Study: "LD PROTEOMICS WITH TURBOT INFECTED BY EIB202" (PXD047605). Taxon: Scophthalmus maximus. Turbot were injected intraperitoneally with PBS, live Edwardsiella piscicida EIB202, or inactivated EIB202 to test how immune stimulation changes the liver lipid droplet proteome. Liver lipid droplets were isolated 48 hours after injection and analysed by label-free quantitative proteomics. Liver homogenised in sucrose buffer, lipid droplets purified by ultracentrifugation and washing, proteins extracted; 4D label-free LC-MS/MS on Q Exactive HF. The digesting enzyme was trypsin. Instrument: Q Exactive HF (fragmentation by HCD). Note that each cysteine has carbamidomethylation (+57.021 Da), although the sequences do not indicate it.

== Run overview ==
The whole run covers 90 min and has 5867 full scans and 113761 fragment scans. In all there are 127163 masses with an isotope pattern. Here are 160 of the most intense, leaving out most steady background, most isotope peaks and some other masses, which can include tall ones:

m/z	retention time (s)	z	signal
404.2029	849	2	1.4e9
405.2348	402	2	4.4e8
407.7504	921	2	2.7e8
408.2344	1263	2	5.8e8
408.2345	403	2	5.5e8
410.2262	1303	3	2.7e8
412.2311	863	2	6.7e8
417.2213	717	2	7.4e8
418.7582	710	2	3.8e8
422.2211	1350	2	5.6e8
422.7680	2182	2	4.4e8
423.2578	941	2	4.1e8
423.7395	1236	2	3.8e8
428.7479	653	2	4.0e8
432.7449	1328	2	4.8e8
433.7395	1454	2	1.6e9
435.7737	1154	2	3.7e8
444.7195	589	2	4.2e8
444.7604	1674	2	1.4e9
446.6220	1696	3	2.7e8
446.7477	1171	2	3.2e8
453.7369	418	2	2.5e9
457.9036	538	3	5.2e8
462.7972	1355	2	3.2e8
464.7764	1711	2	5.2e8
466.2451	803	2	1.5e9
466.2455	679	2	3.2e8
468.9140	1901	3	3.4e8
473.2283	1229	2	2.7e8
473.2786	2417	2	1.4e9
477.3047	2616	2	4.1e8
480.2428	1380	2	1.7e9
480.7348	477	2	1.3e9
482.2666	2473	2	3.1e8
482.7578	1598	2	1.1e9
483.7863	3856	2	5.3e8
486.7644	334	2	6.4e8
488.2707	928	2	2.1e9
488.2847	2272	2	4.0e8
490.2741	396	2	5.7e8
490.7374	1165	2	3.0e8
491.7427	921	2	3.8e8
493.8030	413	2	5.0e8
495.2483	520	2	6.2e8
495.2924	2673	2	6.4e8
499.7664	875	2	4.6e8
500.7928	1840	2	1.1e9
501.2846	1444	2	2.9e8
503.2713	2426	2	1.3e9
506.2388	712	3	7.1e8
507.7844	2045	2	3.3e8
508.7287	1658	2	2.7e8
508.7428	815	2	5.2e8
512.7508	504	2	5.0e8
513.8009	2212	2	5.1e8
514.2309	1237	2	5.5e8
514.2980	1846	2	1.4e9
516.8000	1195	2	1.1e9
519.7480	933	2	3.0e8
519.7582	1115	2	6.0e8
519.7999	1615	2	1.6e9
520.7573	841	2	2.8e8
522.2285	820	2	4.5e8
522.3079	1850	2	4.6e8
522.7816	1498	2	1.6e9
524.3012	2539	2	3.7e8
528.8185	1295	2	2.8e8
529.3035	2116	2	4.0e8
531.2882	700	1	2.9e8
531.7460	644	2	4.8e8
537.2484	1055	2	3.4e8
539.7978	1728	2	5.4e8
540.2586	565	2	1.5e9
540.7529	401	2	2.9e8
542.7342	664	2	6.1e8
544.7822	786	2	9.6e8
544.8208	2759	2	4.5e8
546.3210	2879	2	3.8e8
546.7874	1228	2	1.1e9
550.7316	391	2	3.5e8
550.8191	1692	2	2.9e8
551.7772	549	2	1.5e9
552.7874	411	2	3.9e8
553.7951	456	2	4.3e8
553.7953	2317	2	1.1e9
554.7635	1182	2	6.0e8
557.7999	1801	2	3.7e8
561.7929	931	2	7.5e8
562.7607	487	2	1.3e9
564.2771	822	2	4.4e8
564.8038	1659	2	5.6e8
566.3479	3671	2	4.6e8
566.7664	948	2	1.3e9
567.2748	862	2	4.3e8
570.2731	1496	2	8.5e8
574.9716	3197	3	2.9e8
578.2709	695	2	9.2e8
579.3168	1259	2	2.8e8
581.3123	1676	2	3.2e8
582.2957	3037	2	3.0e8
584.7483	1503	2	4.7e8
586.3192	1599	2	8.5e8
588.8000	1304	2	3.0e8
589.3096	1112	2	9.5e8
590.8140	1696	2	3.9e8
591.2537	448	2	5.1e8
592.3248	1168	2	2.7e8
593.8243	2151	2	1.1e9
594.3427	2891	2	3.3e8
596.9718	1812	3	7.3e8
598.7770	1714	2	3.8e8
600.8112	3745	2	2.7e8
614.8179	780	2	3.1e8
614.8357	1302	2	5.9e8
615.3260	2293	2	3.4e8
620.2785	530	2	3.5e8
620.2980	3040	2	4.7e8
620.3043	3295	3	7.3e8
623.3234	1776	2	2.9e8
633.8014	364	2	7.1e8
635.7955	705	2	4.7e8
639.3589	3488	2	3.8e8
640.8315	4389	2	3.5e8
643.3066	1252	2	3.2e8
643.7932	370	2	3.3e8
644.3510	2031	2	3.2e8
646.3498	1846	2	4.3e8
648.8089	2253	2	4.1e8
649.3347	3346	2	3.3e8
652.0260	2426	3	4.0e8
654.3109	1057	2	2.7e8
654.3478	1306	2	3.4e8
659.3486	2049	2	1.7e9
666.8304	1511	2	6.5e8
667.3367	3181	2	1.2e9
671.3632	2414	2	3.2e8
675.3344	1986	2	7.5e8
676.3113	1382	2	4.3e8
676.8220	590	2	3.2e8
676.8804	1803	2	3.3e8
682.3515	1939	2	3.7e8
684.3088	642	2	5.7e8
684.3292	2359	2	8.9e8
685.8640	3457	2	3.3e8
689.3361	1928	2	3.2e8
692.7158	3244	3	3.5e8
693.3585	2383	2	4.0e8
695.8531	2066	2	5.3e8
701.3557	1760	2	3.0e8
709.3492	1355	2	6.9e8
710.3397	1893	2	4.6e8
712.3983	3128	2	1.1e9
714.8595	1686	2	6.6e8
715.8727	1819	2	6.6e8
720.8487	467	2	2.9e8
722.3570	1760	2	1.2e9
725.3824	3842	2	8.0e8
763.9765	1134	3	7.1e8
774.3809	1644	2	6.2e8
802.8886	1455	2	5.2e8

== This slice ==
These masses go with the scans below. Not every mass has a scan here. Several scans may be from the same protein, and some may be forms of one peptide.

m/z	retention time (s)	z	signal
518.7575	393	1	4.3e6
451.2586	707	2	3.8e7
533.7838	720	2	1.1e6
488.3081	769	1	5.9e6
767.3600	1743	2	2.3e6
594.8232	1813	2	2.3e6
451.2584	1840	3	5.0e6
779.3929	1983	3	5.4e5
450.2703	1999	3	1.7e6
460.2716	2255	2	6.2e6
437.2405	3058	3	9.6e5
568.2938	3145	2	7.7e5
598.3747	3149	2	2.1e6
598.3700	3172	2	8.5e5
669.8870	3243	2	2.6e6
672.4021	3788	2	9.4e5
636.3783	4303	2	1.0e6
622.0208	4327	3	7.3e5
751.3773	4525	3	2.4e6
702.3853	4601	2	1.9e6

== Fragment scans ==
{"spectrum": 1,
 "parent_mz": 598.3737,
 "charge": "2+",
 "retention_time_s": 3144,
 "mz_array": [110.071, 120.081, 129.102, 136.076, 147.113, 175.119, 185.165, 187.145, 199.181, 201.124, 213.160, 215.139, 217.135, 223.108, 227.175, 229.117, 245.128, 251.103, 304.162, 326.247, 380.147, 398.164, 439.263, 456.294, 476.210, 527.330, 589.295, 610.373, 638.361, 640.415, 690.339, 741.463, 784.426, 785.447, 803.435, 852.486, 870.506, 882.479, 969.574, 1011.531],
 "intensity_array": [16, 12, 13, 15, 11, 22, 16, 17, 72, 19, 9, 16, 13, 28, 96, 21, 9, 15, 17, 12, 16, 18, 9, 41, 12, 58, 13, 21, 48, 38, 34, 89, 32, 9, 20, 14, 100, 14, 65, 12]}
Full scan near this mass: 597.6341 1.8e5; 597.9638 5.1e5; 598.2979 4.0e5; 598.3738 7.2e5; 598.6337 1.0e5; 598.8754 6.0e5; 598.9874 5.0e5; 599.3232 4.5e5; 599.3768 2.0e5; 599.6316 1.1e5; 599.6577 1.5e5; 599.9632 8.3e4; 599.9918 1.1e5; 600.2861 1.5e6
Candidate sequences:
1. LLVETIAPAIR [99%]
Fragment matches:
mz,ion
175.119,y1
185.165,internal-LV-CO
187.145,internal-TI-CO
199.181,a2
213.160,internal-LV
215.139,internal-TI
227.175,b2
326.247,b3
439.263,y4-NH3
456.294,y4
527.330,y5
640.415,y6
741.463,y7
870.506,y8
969.574,y9
Probable second peptide in the scan: DIRPGVPFEPTYIYK/3 at m/z 598.99, with y1 147.113, b2 229.117, b6 638.361, y6 784.426, b8 882.479, b9 1011.531

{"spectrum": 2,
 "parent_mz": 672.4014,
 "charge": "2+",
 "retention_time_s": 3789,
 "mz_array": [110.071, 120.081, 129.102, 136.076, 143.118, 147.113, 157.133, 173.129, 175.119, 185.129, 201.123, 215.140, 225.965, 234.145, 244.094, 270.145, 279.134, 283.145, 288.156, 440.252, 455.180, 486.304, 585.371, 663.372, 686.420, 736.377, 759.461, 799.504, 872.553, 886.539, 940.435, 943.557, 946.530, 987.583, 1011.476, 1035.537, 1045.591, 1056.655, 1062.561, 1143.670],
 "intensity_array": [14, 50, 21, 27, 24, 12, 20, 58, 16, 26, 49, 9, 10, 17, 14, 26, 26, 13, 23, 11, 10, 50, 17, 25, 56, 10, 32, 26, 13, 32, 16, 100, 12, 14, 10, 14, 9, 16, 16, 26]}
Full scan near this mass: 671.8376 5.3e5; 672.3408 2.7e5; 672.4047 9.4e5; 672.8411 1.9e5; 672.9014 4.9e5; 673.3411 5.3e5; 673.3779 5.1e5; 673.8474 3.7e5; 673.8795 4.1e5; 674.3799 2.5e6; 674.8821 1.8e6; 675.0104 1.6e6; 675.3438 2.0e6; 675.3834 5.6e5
Candidate sequences:
1. SLSLGSLTVPLTR [99%]
Fragment matches:
mz,ion
173.129,a2
175.119,y1
201.123,b2
215.140,internal-LT
270.145,b3-H2O
288.156,b3
440.252,b5-H2O
486.304,y4
585.371,y5
686.420,y6
799.504,y7
886.539,y8
943.557,y9
1143.670,y11

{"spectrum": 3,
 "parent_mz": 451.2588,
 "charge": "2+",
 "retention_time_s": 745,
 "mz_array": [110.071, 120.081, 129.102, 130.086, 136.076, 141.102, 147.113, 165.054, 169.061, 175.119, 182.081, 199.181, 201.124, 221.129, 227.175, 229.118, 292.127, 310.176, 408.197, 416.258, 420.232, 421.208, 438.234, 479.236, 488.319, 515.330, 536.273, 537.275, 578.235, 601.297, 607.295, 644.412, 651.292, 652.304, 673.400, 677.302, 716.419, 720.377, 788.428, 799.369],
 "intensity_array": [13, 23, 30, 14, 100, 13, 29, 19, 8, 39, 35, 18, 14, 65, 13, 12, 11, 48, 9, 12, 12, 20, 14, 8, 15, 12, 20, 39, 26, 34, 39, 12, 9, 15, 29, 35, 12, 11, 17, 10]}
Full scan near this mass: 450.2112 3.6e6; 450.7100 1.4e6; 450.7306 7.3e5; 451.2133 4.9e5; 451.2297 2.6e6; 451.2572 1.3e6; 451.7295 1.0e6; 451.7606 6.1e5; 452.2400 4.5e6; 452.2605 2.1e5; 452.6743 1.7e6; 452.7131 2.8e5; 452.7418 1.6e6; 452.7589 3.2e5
Candidate sequences:
1. LDSAVIQR [80%]
Fragment matches:
mz,ion
175.119,y1
201.124,a2
229.118,b2
416.258,y3
515.330,y4
673.400,y6
788.428,y7

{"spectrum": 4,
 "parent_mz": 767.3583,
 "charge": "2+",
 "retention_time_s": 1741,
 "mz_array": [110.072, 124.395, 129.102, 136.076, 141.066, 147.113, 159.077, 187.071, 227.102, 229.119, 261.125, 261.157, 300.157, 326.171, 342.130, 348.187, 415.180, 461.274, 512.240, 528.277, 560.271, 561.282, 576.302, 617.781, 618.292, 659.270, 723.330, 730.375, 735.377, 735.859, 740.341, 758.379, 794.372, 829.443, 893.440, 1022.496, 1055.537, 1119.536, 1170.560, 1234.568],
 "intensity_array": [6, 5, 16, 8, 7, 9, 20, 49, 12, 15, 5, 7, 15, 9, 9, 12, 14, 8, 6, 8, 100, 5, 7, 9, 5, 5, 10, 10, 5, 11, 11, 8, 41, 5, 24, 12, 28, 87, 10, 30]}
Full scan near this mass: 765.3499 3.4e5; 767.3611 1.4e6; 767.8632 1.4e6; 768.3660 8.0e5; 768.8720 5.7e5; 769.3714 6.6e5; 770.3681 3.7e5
Candidate sequences:
1. GEIDPEVAM[Oxidation]DLSNK [99%]
Fragment matches:
mz,ion
129.102,y1-H2O
147.113,y1
159.077,a2
187.071,b2
227.102,internal-PE
229.119,internal-ID
261.157,y2
300.157,b3
326.171,internal-IDP
342.130,internal-DPE
348.187,y3
415.180,b4
461.274,y4
512.240,b5
560.271,y10²⁺
576.302,y5
617.781,y11²⁺
659.270,internal-PEVAM[Oxidation]D
723.330,y6
730.375,y7-CH4SO
740.341,b7
794.372,y7
829.443,y8-CH4SO
893.440,y8
1022.496,y9
1055.537,y10-CH4SO
1119.536,y10
1170.560,y11-CH4SO
1234.568,y11

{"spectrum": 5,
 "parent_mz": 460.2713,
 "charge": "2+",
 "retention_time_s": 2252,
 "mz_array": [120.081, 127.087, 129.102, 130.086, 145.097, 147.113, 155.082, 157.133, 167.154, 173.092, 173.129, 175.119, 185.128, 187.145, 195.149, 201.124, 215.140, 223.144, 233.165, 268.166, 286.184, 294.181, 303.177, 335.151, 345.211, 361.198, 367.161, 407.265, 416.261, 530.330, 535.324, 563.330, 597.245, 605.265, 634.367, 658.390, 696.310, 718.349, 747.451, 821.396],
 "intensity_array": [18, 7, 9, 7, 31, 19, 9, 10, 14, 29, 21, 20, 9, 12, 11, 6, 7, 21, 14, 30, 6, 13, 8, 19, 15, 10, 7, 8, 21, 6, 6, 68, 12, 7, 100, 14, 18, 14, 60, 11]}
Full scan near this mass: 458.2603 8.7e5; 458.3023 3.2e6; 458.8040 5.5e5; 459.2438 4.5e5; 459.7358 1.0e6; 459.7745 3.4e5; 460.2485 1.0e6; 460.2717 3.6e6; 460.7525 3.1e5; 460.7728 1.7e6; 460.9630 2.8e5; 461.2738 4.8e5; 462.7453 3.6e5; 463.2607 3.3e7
Candidate sequences:
1. ATLAFLQR [99%]
Fragment matches:
mz,ion
120.081,imm(F)
145.097,a2
155.082,b2-H2O
157.133,internal-LA-CO
173.092,b2
175.119,y1
185.128,internal-LA
187.145,internal-TL-CO
215.140,internal-TL
268.166,b3-H2O
303.177,y2
416.261,y3
563.330,y4
634.367,y5
747.451,y6

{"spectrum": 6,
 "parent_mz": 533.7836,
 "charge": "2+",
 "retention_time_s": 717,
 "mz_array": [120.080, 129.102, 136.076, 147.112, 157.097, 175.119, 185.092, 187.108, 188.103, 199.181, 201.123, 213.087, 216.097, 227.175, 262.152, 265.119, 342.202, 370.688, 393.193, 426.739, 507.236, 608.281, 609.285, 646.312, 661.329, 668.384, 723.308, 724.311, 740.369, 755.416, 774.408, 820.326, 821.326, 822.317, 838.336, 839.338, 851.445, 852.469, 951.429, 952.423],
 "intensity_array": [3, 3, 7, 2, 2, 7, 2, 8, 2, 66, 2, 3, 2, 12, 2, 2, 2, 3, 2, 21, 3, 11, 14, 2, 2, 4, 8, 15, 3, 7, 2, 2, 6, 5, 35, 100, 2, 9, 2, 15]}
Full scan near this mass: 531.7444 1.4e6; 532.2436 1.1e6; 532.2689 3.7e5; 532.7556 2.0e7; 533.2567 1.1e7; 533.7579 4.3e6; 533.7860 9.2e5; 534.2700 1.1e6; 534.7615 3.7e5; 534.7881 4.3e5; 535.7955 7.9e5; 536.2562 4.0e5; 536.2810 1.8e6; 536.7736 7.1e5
Candidate sequences:
1. DVPSGSVHLR [90%]
Fragment matches:
mz,ion
175.119,y1
187.108,a2
426.739,y8²⁺
668.384,y6
755.416,y7
852.469,y8
Probable second peptide in the scan: LIDDTNMSR/2 at m/z 532.75, with b2 227.175, y2 262.152, b3 342.202, y3 393.193, y4 507.236, y5 608.281, y6 723.308, y7 838.336

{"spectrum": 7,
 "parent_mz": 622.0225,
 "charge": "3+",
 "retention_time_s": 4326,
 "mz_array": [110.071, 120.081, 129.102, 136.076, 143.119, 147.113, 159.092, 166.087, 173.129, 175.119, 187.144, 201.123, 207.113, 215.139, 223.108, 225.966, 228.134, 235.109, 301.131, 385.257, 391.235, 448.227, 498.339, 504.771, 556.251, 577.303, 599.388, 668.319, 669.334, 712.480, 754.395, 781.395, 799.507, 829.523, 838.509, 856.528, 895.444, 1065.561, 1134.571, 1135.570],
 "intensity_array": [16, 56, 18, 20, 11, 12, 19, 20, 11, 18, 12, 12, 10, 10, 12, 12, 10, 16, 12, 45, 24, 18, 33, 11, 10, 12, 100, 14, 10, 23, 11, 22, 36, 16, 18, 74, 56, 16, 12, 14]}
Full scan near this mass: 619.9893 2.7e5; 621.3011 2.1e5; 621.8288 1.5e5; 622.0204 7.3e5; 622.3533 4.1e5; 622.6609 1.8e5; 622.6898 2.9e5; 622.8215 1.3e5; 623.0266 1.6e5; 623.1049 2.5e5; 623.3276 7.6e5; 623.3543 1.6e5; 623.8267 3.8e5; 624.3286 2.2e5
Candidate sequences:
1. LSHSWGLNLGSLTLPLR [99%]
Fragment matches:
mz,ion
110.071,imm(H)
159.092,imm(W)
173.129,a2
175.119,y1
187.144,internal-LT-CO
201.123,b2
215.139,internal-LT
228.134,internal-LN
385.257,y3
448.227,b8²⁺
498.339,y4
504.771,b9²⁺
599.388,y5
668.319,b6
712.480,y6
781.395,b7
799.507,y7
838.509,y8-H2O
856.528,y8
895.444,b8
1065.561,b10
1134.571,b11-H2O
1135.570,b11-NH3

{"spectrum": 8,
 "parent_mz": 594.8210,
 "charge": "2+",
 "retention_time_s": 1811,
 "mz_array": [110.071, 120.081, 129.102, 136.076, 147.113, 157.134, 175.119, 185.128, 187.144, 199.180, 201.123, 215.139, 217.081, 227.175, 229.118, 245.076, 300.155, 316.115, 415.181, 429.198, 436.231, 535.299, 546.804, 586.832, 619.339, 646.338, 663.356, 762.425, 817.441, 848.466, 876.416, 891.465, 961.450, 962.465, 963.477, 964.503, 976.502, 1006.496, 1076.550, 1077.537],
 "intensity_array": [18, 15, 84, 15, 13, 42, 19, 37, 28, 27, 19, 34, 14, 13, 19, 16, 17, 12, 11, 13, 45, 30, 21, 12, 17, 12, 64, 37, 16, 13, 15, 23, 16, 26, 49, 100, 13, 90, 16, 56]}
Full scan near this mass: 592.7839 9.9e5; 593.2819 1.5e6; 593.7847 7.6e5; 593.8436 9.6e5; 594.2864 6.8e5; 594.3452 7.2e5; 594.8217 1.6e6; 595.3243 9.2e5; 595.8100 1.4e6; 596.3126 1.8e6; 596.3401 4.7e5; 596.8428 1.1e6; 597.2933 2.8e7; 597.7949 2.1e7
Candidate sequences:
1. ILDTQLAVCR [60%]
Fragment matches:
mz,ion
175.119,y1
199.180,a2
227.175,b2
962.465,y8

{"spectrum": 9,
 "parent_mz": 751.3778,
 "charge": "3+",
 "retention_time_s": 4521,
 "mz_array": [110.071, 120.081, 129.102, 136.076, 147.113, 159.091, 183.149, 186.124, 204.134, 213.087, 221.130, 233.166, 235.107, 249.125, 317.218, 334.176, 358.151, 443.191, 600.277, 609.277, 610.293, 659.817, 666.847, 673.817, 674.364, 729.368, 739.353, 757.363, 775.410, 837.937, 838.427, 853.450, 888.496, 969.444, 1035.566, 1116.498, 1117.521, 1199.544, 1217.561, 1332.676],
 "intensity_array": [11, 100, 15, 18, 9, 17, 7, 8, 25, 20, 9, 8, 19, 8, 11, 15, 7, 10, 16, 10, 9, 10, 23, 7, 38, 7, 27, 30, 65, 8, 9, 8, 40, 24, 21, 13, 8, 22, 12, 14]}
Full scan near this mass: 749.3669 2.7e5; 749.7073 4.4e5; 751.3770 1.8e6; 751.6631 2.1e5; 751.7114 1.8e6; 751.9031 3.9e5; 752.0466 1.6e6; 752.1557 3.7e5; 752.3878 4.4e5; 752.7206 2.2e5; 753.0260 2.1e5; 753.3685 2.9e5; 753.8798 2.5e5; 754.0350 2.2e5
Candidate sequences:
1. GTVHQSFPDFTFLTGNWIGK [99%]
Fragment matches:
mz,ion
110.071,imm(H)
120.081,imm(F)
129.102,y1-H2O
147.113,y1
159.091,imm(W)
186.124,y2-H2O
204.134,y2
213.087,internal-PD
221.130,internal-FT-CO
235.107,internal-SF
249.125,internal-FT
317.218,y3
358.151,internal-GNW
600.277,b11-H2O²⁺
609.277,b11²⁺
610.293,b6
673.817,b12-H2O²⁺
674.364,y6
729.368,a7
739.353,b13²⁺
757.363,b7
775.410,y7
888.496,y8
969.444,b9
1035.566,y9
1116.498,b10
1199.544,b11-H2O
1217.561,b11

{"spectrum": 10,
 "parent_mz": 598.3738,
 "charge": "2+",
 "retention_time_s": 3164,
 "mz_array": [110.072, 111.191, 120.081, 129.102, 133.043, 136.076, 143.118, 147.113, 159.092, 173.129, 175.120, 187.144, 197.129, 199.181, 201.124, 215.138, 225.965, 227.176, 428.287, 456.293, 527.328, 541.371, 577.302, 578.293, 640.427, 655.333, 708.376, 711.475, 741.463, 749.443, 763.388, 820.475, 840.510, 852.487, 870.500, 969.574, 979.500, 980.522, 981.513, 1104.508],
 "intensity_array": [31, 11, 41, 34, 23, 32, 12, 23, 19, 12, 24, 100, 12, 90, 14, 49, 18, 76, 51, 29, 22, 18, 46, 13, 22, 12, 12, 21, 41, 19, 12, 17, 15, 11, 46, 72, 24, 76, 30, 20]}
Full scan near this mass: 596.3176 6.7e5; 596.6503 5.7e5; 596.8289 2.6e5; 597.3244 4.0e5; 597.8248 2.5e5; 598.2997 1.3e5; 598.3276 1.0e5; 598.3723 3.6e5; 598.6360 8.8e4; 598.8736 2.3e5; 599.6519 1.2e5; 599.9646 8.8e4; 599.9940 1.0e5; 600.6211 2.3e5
Same precursor as scan 1 and at about the same time. The peaks in common include scan 1's b2, y1, y4, y5, y7, y8 and y9.
Candidate sequences:
1. LLVETIAPAIR [99%]
Fragment matches:
mz,ion
175.120,y1
199.181,a2
227.176,b2
456.293,y4
527.328,y5
741.463,y7
852.487,y8-H2O
870.500,y8
969.574,y9

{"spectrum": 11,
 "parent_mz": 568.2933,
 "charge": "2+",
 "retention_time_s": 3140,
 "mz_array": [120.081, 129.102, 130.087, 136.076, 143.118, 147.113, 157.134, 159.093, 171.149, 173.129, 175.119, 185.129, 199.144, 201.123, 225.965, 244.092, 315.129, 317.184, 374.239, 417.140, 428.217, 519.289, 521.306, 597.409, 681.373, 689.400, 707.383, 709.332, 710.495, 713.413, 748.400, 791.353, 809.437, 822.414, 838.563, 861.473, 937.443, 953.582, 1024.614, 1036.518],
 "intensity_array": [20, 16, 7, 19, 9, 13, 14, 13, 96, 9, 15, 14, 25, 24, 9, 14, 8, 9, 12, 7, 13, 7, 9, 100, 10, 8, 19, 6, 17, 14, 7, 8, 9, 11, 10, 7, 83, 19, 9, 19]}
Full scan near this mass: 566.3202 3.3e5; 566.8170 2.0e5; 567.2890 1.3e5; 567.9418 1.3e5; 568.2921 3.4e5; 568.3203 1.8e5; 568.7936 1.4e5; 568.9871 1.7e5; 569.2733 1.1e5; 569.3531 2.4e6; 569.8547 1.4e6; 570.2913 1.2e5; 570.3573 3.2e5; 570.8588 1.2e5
Candidate sequences:
1. VVDDWFNLK [99%]
Fragment matches:
mz,ion
120.081,imm(F)
129.102,y1-H2O
130.087,y1-NH3
147.113,y1
159.093,imm(W)
171.149,a2
199.144,b2
374.239,y3
417.140,internal-DDW
521.306,y4
707.383,y5
822.414,y6
937.443,y7
1036.518,y8

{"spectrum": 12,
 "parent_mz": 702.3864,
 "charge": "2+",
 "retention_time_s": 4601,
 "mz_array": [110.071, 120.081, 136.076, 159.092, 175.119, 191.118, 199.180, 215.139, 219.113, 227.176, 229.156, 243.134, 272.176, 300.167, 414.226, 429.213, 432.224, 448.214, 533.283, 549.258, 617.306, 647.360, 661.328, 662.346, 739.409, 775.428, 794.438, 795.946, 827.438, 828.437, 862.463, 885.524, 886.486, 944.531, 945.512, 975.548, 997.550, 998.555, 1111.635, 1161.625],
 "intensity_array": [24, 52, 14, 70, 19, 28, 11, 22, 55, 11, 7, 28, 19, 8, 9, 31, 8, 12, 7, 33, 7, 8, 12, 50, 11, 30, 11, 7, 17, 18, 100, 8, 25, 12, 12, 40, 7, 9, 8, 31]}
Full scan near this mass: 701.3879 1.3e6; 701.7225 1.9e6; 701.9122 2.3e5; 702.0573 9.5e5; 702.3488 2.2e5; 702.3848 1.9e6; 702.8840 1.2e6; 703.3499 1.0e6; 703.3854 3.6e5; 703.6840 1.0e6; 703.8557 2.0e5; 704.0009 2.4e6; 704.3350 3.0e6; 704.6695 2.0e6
Candidate sequences:
1. LEWLSLLTSADR [90%]
Fragment matches:
mz,ion
159.092,imm(W)
175.119,y1
199.180,internal-LL-CO
215.139,a2
227.176,internal-LL
243.134,b2
429.213,b3
448.214,y4
549.258,y5
662.346,y6
775.428,y7
862.463,y8
975.548,y9
1161.625,y10

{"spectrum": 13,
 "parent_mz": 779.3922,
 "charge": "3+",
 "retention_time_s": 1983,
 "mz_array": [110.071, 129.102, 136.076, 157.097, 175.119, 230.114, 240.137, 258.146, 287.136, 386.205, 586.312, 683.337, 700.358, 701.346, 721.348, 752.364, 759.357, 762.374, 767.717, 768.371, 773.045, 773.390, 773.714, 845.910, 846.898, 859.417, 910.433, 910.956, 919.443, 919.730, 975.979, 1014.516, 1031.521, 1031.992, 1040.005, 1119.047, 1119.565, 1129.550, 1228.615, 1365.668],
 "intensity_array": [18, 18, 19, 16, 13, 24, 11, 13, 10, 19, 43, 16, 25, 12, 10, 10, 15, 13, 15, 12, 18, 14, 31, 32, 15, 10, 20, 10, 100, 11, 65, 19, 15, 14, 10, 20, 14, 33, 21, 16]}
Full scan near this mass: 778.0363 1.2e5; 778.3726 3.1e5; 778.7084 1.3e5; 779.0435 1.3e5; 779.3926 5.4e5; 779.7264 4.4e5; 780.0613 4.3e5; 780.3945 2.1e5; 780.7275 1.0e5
Candidate sequences:
1. VGTQIFTSHHVDSNLNPQWR [99%]
Fragment matches:
mz,ion
110.071,imm(H)
129.102,a2
157.097,b2
175.119,y1
230.114,internal-TQ
240.137,b3-H2O
258.146,b3
287.136,internal-GTQ
386.205,b4
586.312,y4
683.337,y11²⁺
700.358,y5
762.374,b14²⁺
773.390,prec-H2O³⁺
773.714,prec-NH3³⁺
845.910,y14²⁺
910.433,y15-H2O²⁺
919.443,y15²⁺
975.979,y16²⁺
1014.516,y8
1040.005,y17²⁺
1119.047,y19²⁺
1129.550,y9
1228.615,y10
1365.668,y11

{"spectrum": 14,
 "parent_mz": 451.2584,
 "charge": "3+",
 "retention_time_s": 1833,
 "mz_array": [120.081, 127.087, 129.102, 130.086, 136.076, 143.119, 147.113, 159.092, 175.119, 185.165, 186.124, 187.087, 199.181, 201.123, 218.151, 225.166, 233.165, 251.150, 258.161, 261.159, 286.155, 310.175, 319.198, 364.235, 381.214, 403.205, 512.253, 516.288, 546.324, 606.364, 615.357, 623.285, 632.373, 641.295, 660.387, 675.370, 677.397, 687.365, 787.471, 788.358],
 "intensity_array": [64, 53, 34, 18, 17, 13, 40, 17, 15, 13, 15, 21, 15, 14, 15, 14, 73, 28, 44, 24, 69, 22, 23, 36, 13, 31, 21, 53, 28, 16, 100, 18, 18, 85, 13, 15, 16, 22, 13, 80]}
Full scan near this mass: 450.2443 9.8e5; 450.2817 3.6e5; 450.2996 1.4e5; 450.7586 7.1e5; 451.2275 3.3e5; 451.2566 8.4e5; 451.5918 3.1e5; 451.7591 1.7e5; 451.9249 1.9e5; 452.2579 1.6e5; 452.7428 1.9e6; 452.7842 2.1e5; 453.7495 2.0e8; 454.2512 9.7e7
Candidate sequences:
1. IHLLEAENLTAK [99%]
Fragment matches:
mz,ion
129.102,y1-H2O
130.086,y1-NH3
147.113,y1
201.123,y2-NH3
218.151,y2
251.150,b2
319.198,y3
364.235,b3
546.324,y5
606.364,b5
675.370,y6
677.397,b6

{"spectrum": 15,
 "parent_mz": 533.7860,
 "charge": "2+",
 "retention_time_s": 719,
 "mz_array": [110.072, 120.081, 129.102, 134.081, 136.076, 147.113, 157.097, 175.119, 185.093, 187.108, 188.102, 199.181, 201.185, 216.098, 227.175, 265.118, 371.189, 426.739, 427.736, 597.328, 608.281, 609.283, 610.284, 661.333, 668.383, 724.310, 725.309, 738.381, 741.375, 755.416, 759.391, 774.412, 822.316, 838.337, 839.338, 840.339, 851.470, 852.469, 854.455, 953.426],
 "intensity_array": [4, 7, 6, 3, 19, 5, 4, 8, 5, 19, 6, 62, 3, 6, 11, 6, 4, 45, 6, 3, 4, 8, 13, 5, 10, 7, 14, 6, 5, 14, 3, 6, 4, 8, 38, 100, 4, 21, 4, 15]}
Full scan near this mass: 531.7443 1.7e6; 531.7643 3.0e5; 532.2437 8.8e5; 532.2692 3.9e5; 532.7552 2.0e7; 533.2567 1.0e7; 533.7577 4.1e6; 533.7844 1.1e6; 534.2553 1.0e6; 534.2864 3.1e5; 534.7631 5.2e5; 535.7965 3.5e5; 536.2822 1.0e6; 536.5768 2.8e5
Same precursor as scan 6 and at about the same time. Recurring here: that scan's y1, y6, y7, y8 and y8²⁺.
Candidate sequences:
1. DVPSGSVHLR [90%]
Fragment matches:
mz,ion
110.072,imm(H)
175.119,y1
187.108,a2
426.739,y8²⁺
668.383,y6
755.416,y7
852.469,y8

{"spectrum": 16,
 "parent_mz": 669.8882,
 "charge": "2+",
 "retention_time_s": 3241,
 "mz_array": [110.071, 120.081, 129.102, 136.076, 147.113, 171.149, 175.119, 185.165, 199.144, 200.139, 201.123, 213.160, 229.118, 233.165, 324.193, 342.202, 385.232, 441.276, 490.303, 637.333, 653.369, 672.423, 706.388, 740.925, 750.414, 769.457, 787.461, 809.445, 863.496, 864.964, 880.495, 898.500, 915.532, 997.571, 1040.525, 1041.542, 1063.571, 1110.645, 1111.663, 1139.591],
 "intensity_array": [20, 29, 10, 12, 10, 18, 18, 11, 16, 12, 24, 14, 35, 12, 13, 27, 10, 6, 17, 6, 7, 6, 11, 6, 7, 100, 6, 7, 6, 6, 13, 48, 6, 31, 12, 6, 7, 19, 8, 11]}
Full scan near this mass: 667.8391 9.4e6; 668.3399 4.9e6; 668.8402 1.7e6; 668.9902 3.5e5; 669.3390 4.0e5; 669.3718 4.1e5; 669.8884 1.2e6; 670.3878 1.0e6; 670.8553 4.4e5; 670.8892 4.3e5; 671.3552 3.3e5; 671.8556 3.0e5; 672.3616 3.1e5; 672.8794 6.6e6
Candidate sequences:
1. EVLVEPGLVLDR [90%]
Fragment matches:
mz,ion
175.119,y1
185.165,internal-VL-CO
201.123,a2
213.160,internal-VL
229.118,b2
324.193,b3-H2O
342.202,b3
385.232,y7²⁺
769.457,y7
880.495,y8-H2O
898.500,y8
997.571,y9
1110.645,y10

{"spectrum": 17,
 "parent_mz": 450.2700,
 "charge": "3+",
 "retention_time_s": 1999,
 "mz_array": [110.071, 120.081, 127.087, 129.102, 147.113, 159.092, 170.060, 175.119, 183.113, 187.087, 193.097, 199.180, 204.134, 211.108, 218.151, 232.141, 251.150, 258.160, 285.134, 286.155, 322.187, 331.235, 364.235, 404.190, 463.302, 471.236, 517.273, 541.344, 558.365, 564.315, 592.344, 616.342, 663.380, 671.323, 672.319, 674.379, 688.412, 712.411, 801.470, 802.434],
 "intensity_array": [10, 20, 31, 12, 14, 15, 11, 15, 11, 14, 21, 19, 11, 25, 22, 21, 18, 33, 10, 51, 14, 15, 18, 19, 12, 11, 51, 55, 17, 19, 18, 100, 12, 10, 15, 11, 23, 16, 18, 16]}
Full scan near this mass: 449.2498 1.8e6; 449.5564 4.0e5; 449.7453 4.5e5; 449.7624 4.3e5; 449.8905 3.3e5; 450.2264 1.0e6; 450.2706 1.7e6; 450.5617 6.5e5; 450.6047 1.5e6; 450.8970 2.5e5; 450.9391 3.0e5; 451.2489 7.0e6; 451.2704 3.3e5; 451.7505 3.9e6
Candidate sequences:
1. IHLVEAQNLIAK [99%]
Fragment matches:
mz,ion
110.071,imm(H)
129.102,y1-H2O
147.113,y1
218.151,y2
251.150,b2
331.235,y3
364.235,b3
463.302,b4
558.365,y5
592.344,b5
663.380,b6

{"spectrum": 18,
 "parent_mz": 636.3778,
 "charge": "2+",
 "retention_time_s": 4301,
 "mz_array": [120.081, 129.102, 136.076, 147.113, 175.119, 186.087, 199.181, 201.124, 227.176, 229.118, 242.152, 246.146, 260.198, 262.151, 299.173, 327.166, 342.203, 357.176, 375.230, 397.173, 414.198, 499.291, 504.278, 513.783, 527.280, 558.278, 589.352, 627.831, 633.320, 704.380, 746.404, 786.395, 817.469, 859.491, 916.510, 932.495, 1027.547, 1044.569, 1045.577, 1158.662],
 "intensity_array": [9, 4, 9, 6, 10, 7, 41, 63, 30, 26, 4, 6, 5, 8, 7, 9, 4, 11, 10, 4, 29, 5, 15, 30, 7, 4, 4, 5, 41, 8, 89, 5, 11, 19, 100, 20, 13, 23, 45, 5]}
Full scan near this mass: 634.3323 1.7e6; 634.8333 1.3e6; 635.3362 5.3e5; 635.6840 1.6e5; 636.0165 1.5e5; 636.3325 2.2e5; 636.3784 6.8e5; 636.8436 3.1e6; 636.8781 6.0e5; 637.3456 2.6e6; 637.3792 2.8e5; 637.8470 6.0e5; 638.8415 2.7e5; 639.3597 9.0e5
Candidate sequences:
1. LLLDLDTIDLK [99%]
Fragment matches:
mz,ion
129.102,y1-H2O
147.113,y1
199.181,a2
227.176,b2
260.198,y2
342.203,internal-LLD
589.352,y5
704.380,y6
817.469,y7
932.495,y8
1045.577,y9
1158.662,y10
Probable second peptide in the scan: DLQGIIEEISR/2 at m/z 636.84, with y1 175.119, b2 229.118, y2 262.151, b3 357.176, b4 414.198, y4 504.278, b5 527.280, y5 633.320, y6 746.404, y7 859.491, y8 916.510, y9 1044.569

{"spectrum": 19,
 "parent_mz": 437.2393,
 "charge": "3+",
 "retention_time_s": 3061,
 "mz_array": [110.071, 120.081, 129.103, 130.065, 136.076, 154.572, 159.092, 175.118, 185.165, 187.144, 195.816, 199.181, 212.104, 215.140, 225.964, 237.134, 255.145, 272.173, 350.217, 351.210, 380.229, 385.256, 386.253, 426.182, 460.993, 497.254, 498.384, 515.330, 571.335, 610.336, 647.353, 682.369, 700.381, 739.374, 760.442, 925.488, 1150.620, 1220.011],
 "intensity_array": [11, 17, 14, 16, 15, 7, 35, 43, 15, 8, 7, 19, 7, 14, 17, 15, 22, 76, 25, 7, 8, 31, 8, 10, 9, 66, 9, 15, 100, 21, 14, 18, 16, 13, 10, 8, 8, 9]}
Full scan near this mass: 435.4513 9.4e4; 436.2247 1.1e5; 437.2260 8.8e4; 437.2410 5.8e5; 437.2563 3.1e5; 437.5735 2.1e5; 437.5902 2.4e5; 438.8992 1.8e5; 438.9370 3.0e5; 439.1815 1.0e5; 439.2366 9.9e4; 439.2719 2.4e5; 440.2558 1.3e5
Candidate sequences:
1. VHLM[Oxidation]LEWLPR [99%]
Fragment matches:
mz,ion
110.071,imm(H)
159.092,imm(W)
175.118,y1
237.134,b2
255.145,y2-NH3
272.173,y2
350.217,b3
385.256,y3
497.254,b4
571.335,y4
610.336,b5
682.369,y5-H2O
700.381,y5
739.374,b6

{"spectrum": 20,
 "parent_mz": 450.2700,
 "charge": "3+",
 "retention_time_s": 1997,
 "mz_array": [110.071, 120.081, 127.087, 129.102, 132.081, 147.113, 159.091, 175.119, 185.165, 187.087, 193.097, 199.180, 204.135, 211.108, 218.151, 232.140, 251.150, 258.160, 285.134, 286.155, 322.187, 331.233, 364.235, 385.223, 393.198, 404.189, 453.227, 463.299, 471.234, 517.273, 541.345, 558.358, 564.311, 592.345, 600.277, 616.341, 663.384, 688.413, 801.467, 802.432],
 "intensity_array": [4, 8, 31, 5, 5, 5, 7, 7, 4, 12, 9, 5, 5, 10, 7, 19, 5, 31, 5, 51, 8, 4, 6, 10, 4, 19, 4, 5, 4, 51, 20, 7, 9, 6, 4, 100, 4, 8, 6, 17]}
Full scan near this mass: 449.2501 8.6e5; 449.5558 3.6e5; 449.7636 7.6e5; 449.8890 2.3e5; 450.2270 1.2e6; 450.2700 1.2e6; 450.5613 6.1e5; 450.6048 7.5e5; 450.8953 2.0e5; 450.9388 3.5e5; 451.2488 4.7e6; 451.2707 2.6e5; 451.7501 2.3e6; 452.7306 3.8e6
Same precursor as scan 17 and at about the same time. Shared peaks include that scan's b3, b4, b5, b6, y1, y2, y3 and y5.
Candidate sequences:
1. IHLVEAQNLIAK [90%]
Fragment matches:
mz,ion
110.071,imm(H)
129.102,y1-H2O
147.113,y1
218.151,y2
251.150,b2
331.233,y3
364.235,b3
463.299,b4
558.358,y5
592.345,b5
663.384,b6

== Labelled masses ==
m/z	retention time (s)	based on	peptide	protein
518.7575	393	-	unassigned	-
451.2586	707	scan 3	LDSAVIQR (uncertain)	pla2g7, if the peptide is right
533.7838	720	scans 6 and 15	DVPSGSVHLR	Putative extended synaptotagmin-1-like (A0A2U9C1Z6)
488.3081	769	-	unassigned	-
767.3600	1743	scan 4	GEIDPEVAM[Oxidation]DLSNK	pla2g7
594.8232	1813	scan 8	ILDTQLAVCR (uncertain)	Putative extended synaptotagmin-1-like (A0A2U9C1Z6), if the peptide is right
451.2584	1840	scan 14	IHLLEAENLTAK	Putative extended synaptotagmin-1-like (A0A2U9C1Z6)
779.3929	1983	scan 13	VGTQIFTSHHVDSNLNPQWR	Putative extended synaptotagmin-1-like (A0A2U9C1Z6)
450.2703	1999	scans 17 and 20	IHLVEAQNLIAK	Putative extended synaptotagmin-1-like (A0A2U9C1Z6)
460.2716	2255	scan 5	ATLAFLQR	pla2g7
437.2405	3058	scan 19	VHLM[Oxidation]LEWLPR	Putative extended synaptotagmin-1-like (A0A2U9C1Z6)
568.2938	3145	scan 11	VVDDWFNLK	Putative extended synaptotagmin-1-like (A0A2U9C1Z6)
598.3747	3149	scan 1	LLVETIAPAIR	Putative extended synaptotagmin-1-like (A0A2U9C1Z6)
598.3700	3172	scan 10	LLVETIAPAIR	Putative extended synaptotagmin-1-like (A0A2U9C1Z6)
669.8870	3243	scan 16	EVLVEPGLVLDR	Putative extended synaptotagmin-1-like (A0A2U9C1Z6)
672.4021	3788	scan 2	SLSLGSLTVPLTR	Putative extended synaptotagmin-1-like (A0A2U9C1Z6)
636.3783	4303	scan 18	LLLDLDTIDLK	Putative extended synaptotagmin-1-like (A0A2U9C1Z6)
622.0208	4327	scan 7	LSHSWGLNLGSLTLPLR	Putative extended synaptotagmin-1-like (A0A2U9C1Z6)
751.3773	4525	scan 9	GTVHQSFPDFTFLTGNWIGK	pla2g7
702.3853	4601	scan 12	LEWLSLLTSADR	Putative extended synaptotagmin-1-like (A0A2U9C1Z6)

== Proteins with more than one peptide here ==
- Scans 1, 2, 6, 7, 10, 11, 12, 13, 14, 15, 16, 17, 18, 19 and 20: 12 peptides of Putative extended synaptotagmin-1-like (SMAX5B_015010, A0A2U9C1Z6). These scans cover residues 145-155, 317-328, 348-367, 412-442, 537-549, 646-657, 756-765, 859-887 and 1063-1073 of its 1087 residues. Scan 8 may belong here too.
- Scans 4, 5 and 9: 3 peptides of Platelet-activating factor acetylhydrolase (pla2g7, A0A8D2ZTB0). These scans cover residues 353-372 and 378-399 of its 434 residues. Scan 3 may belong here too.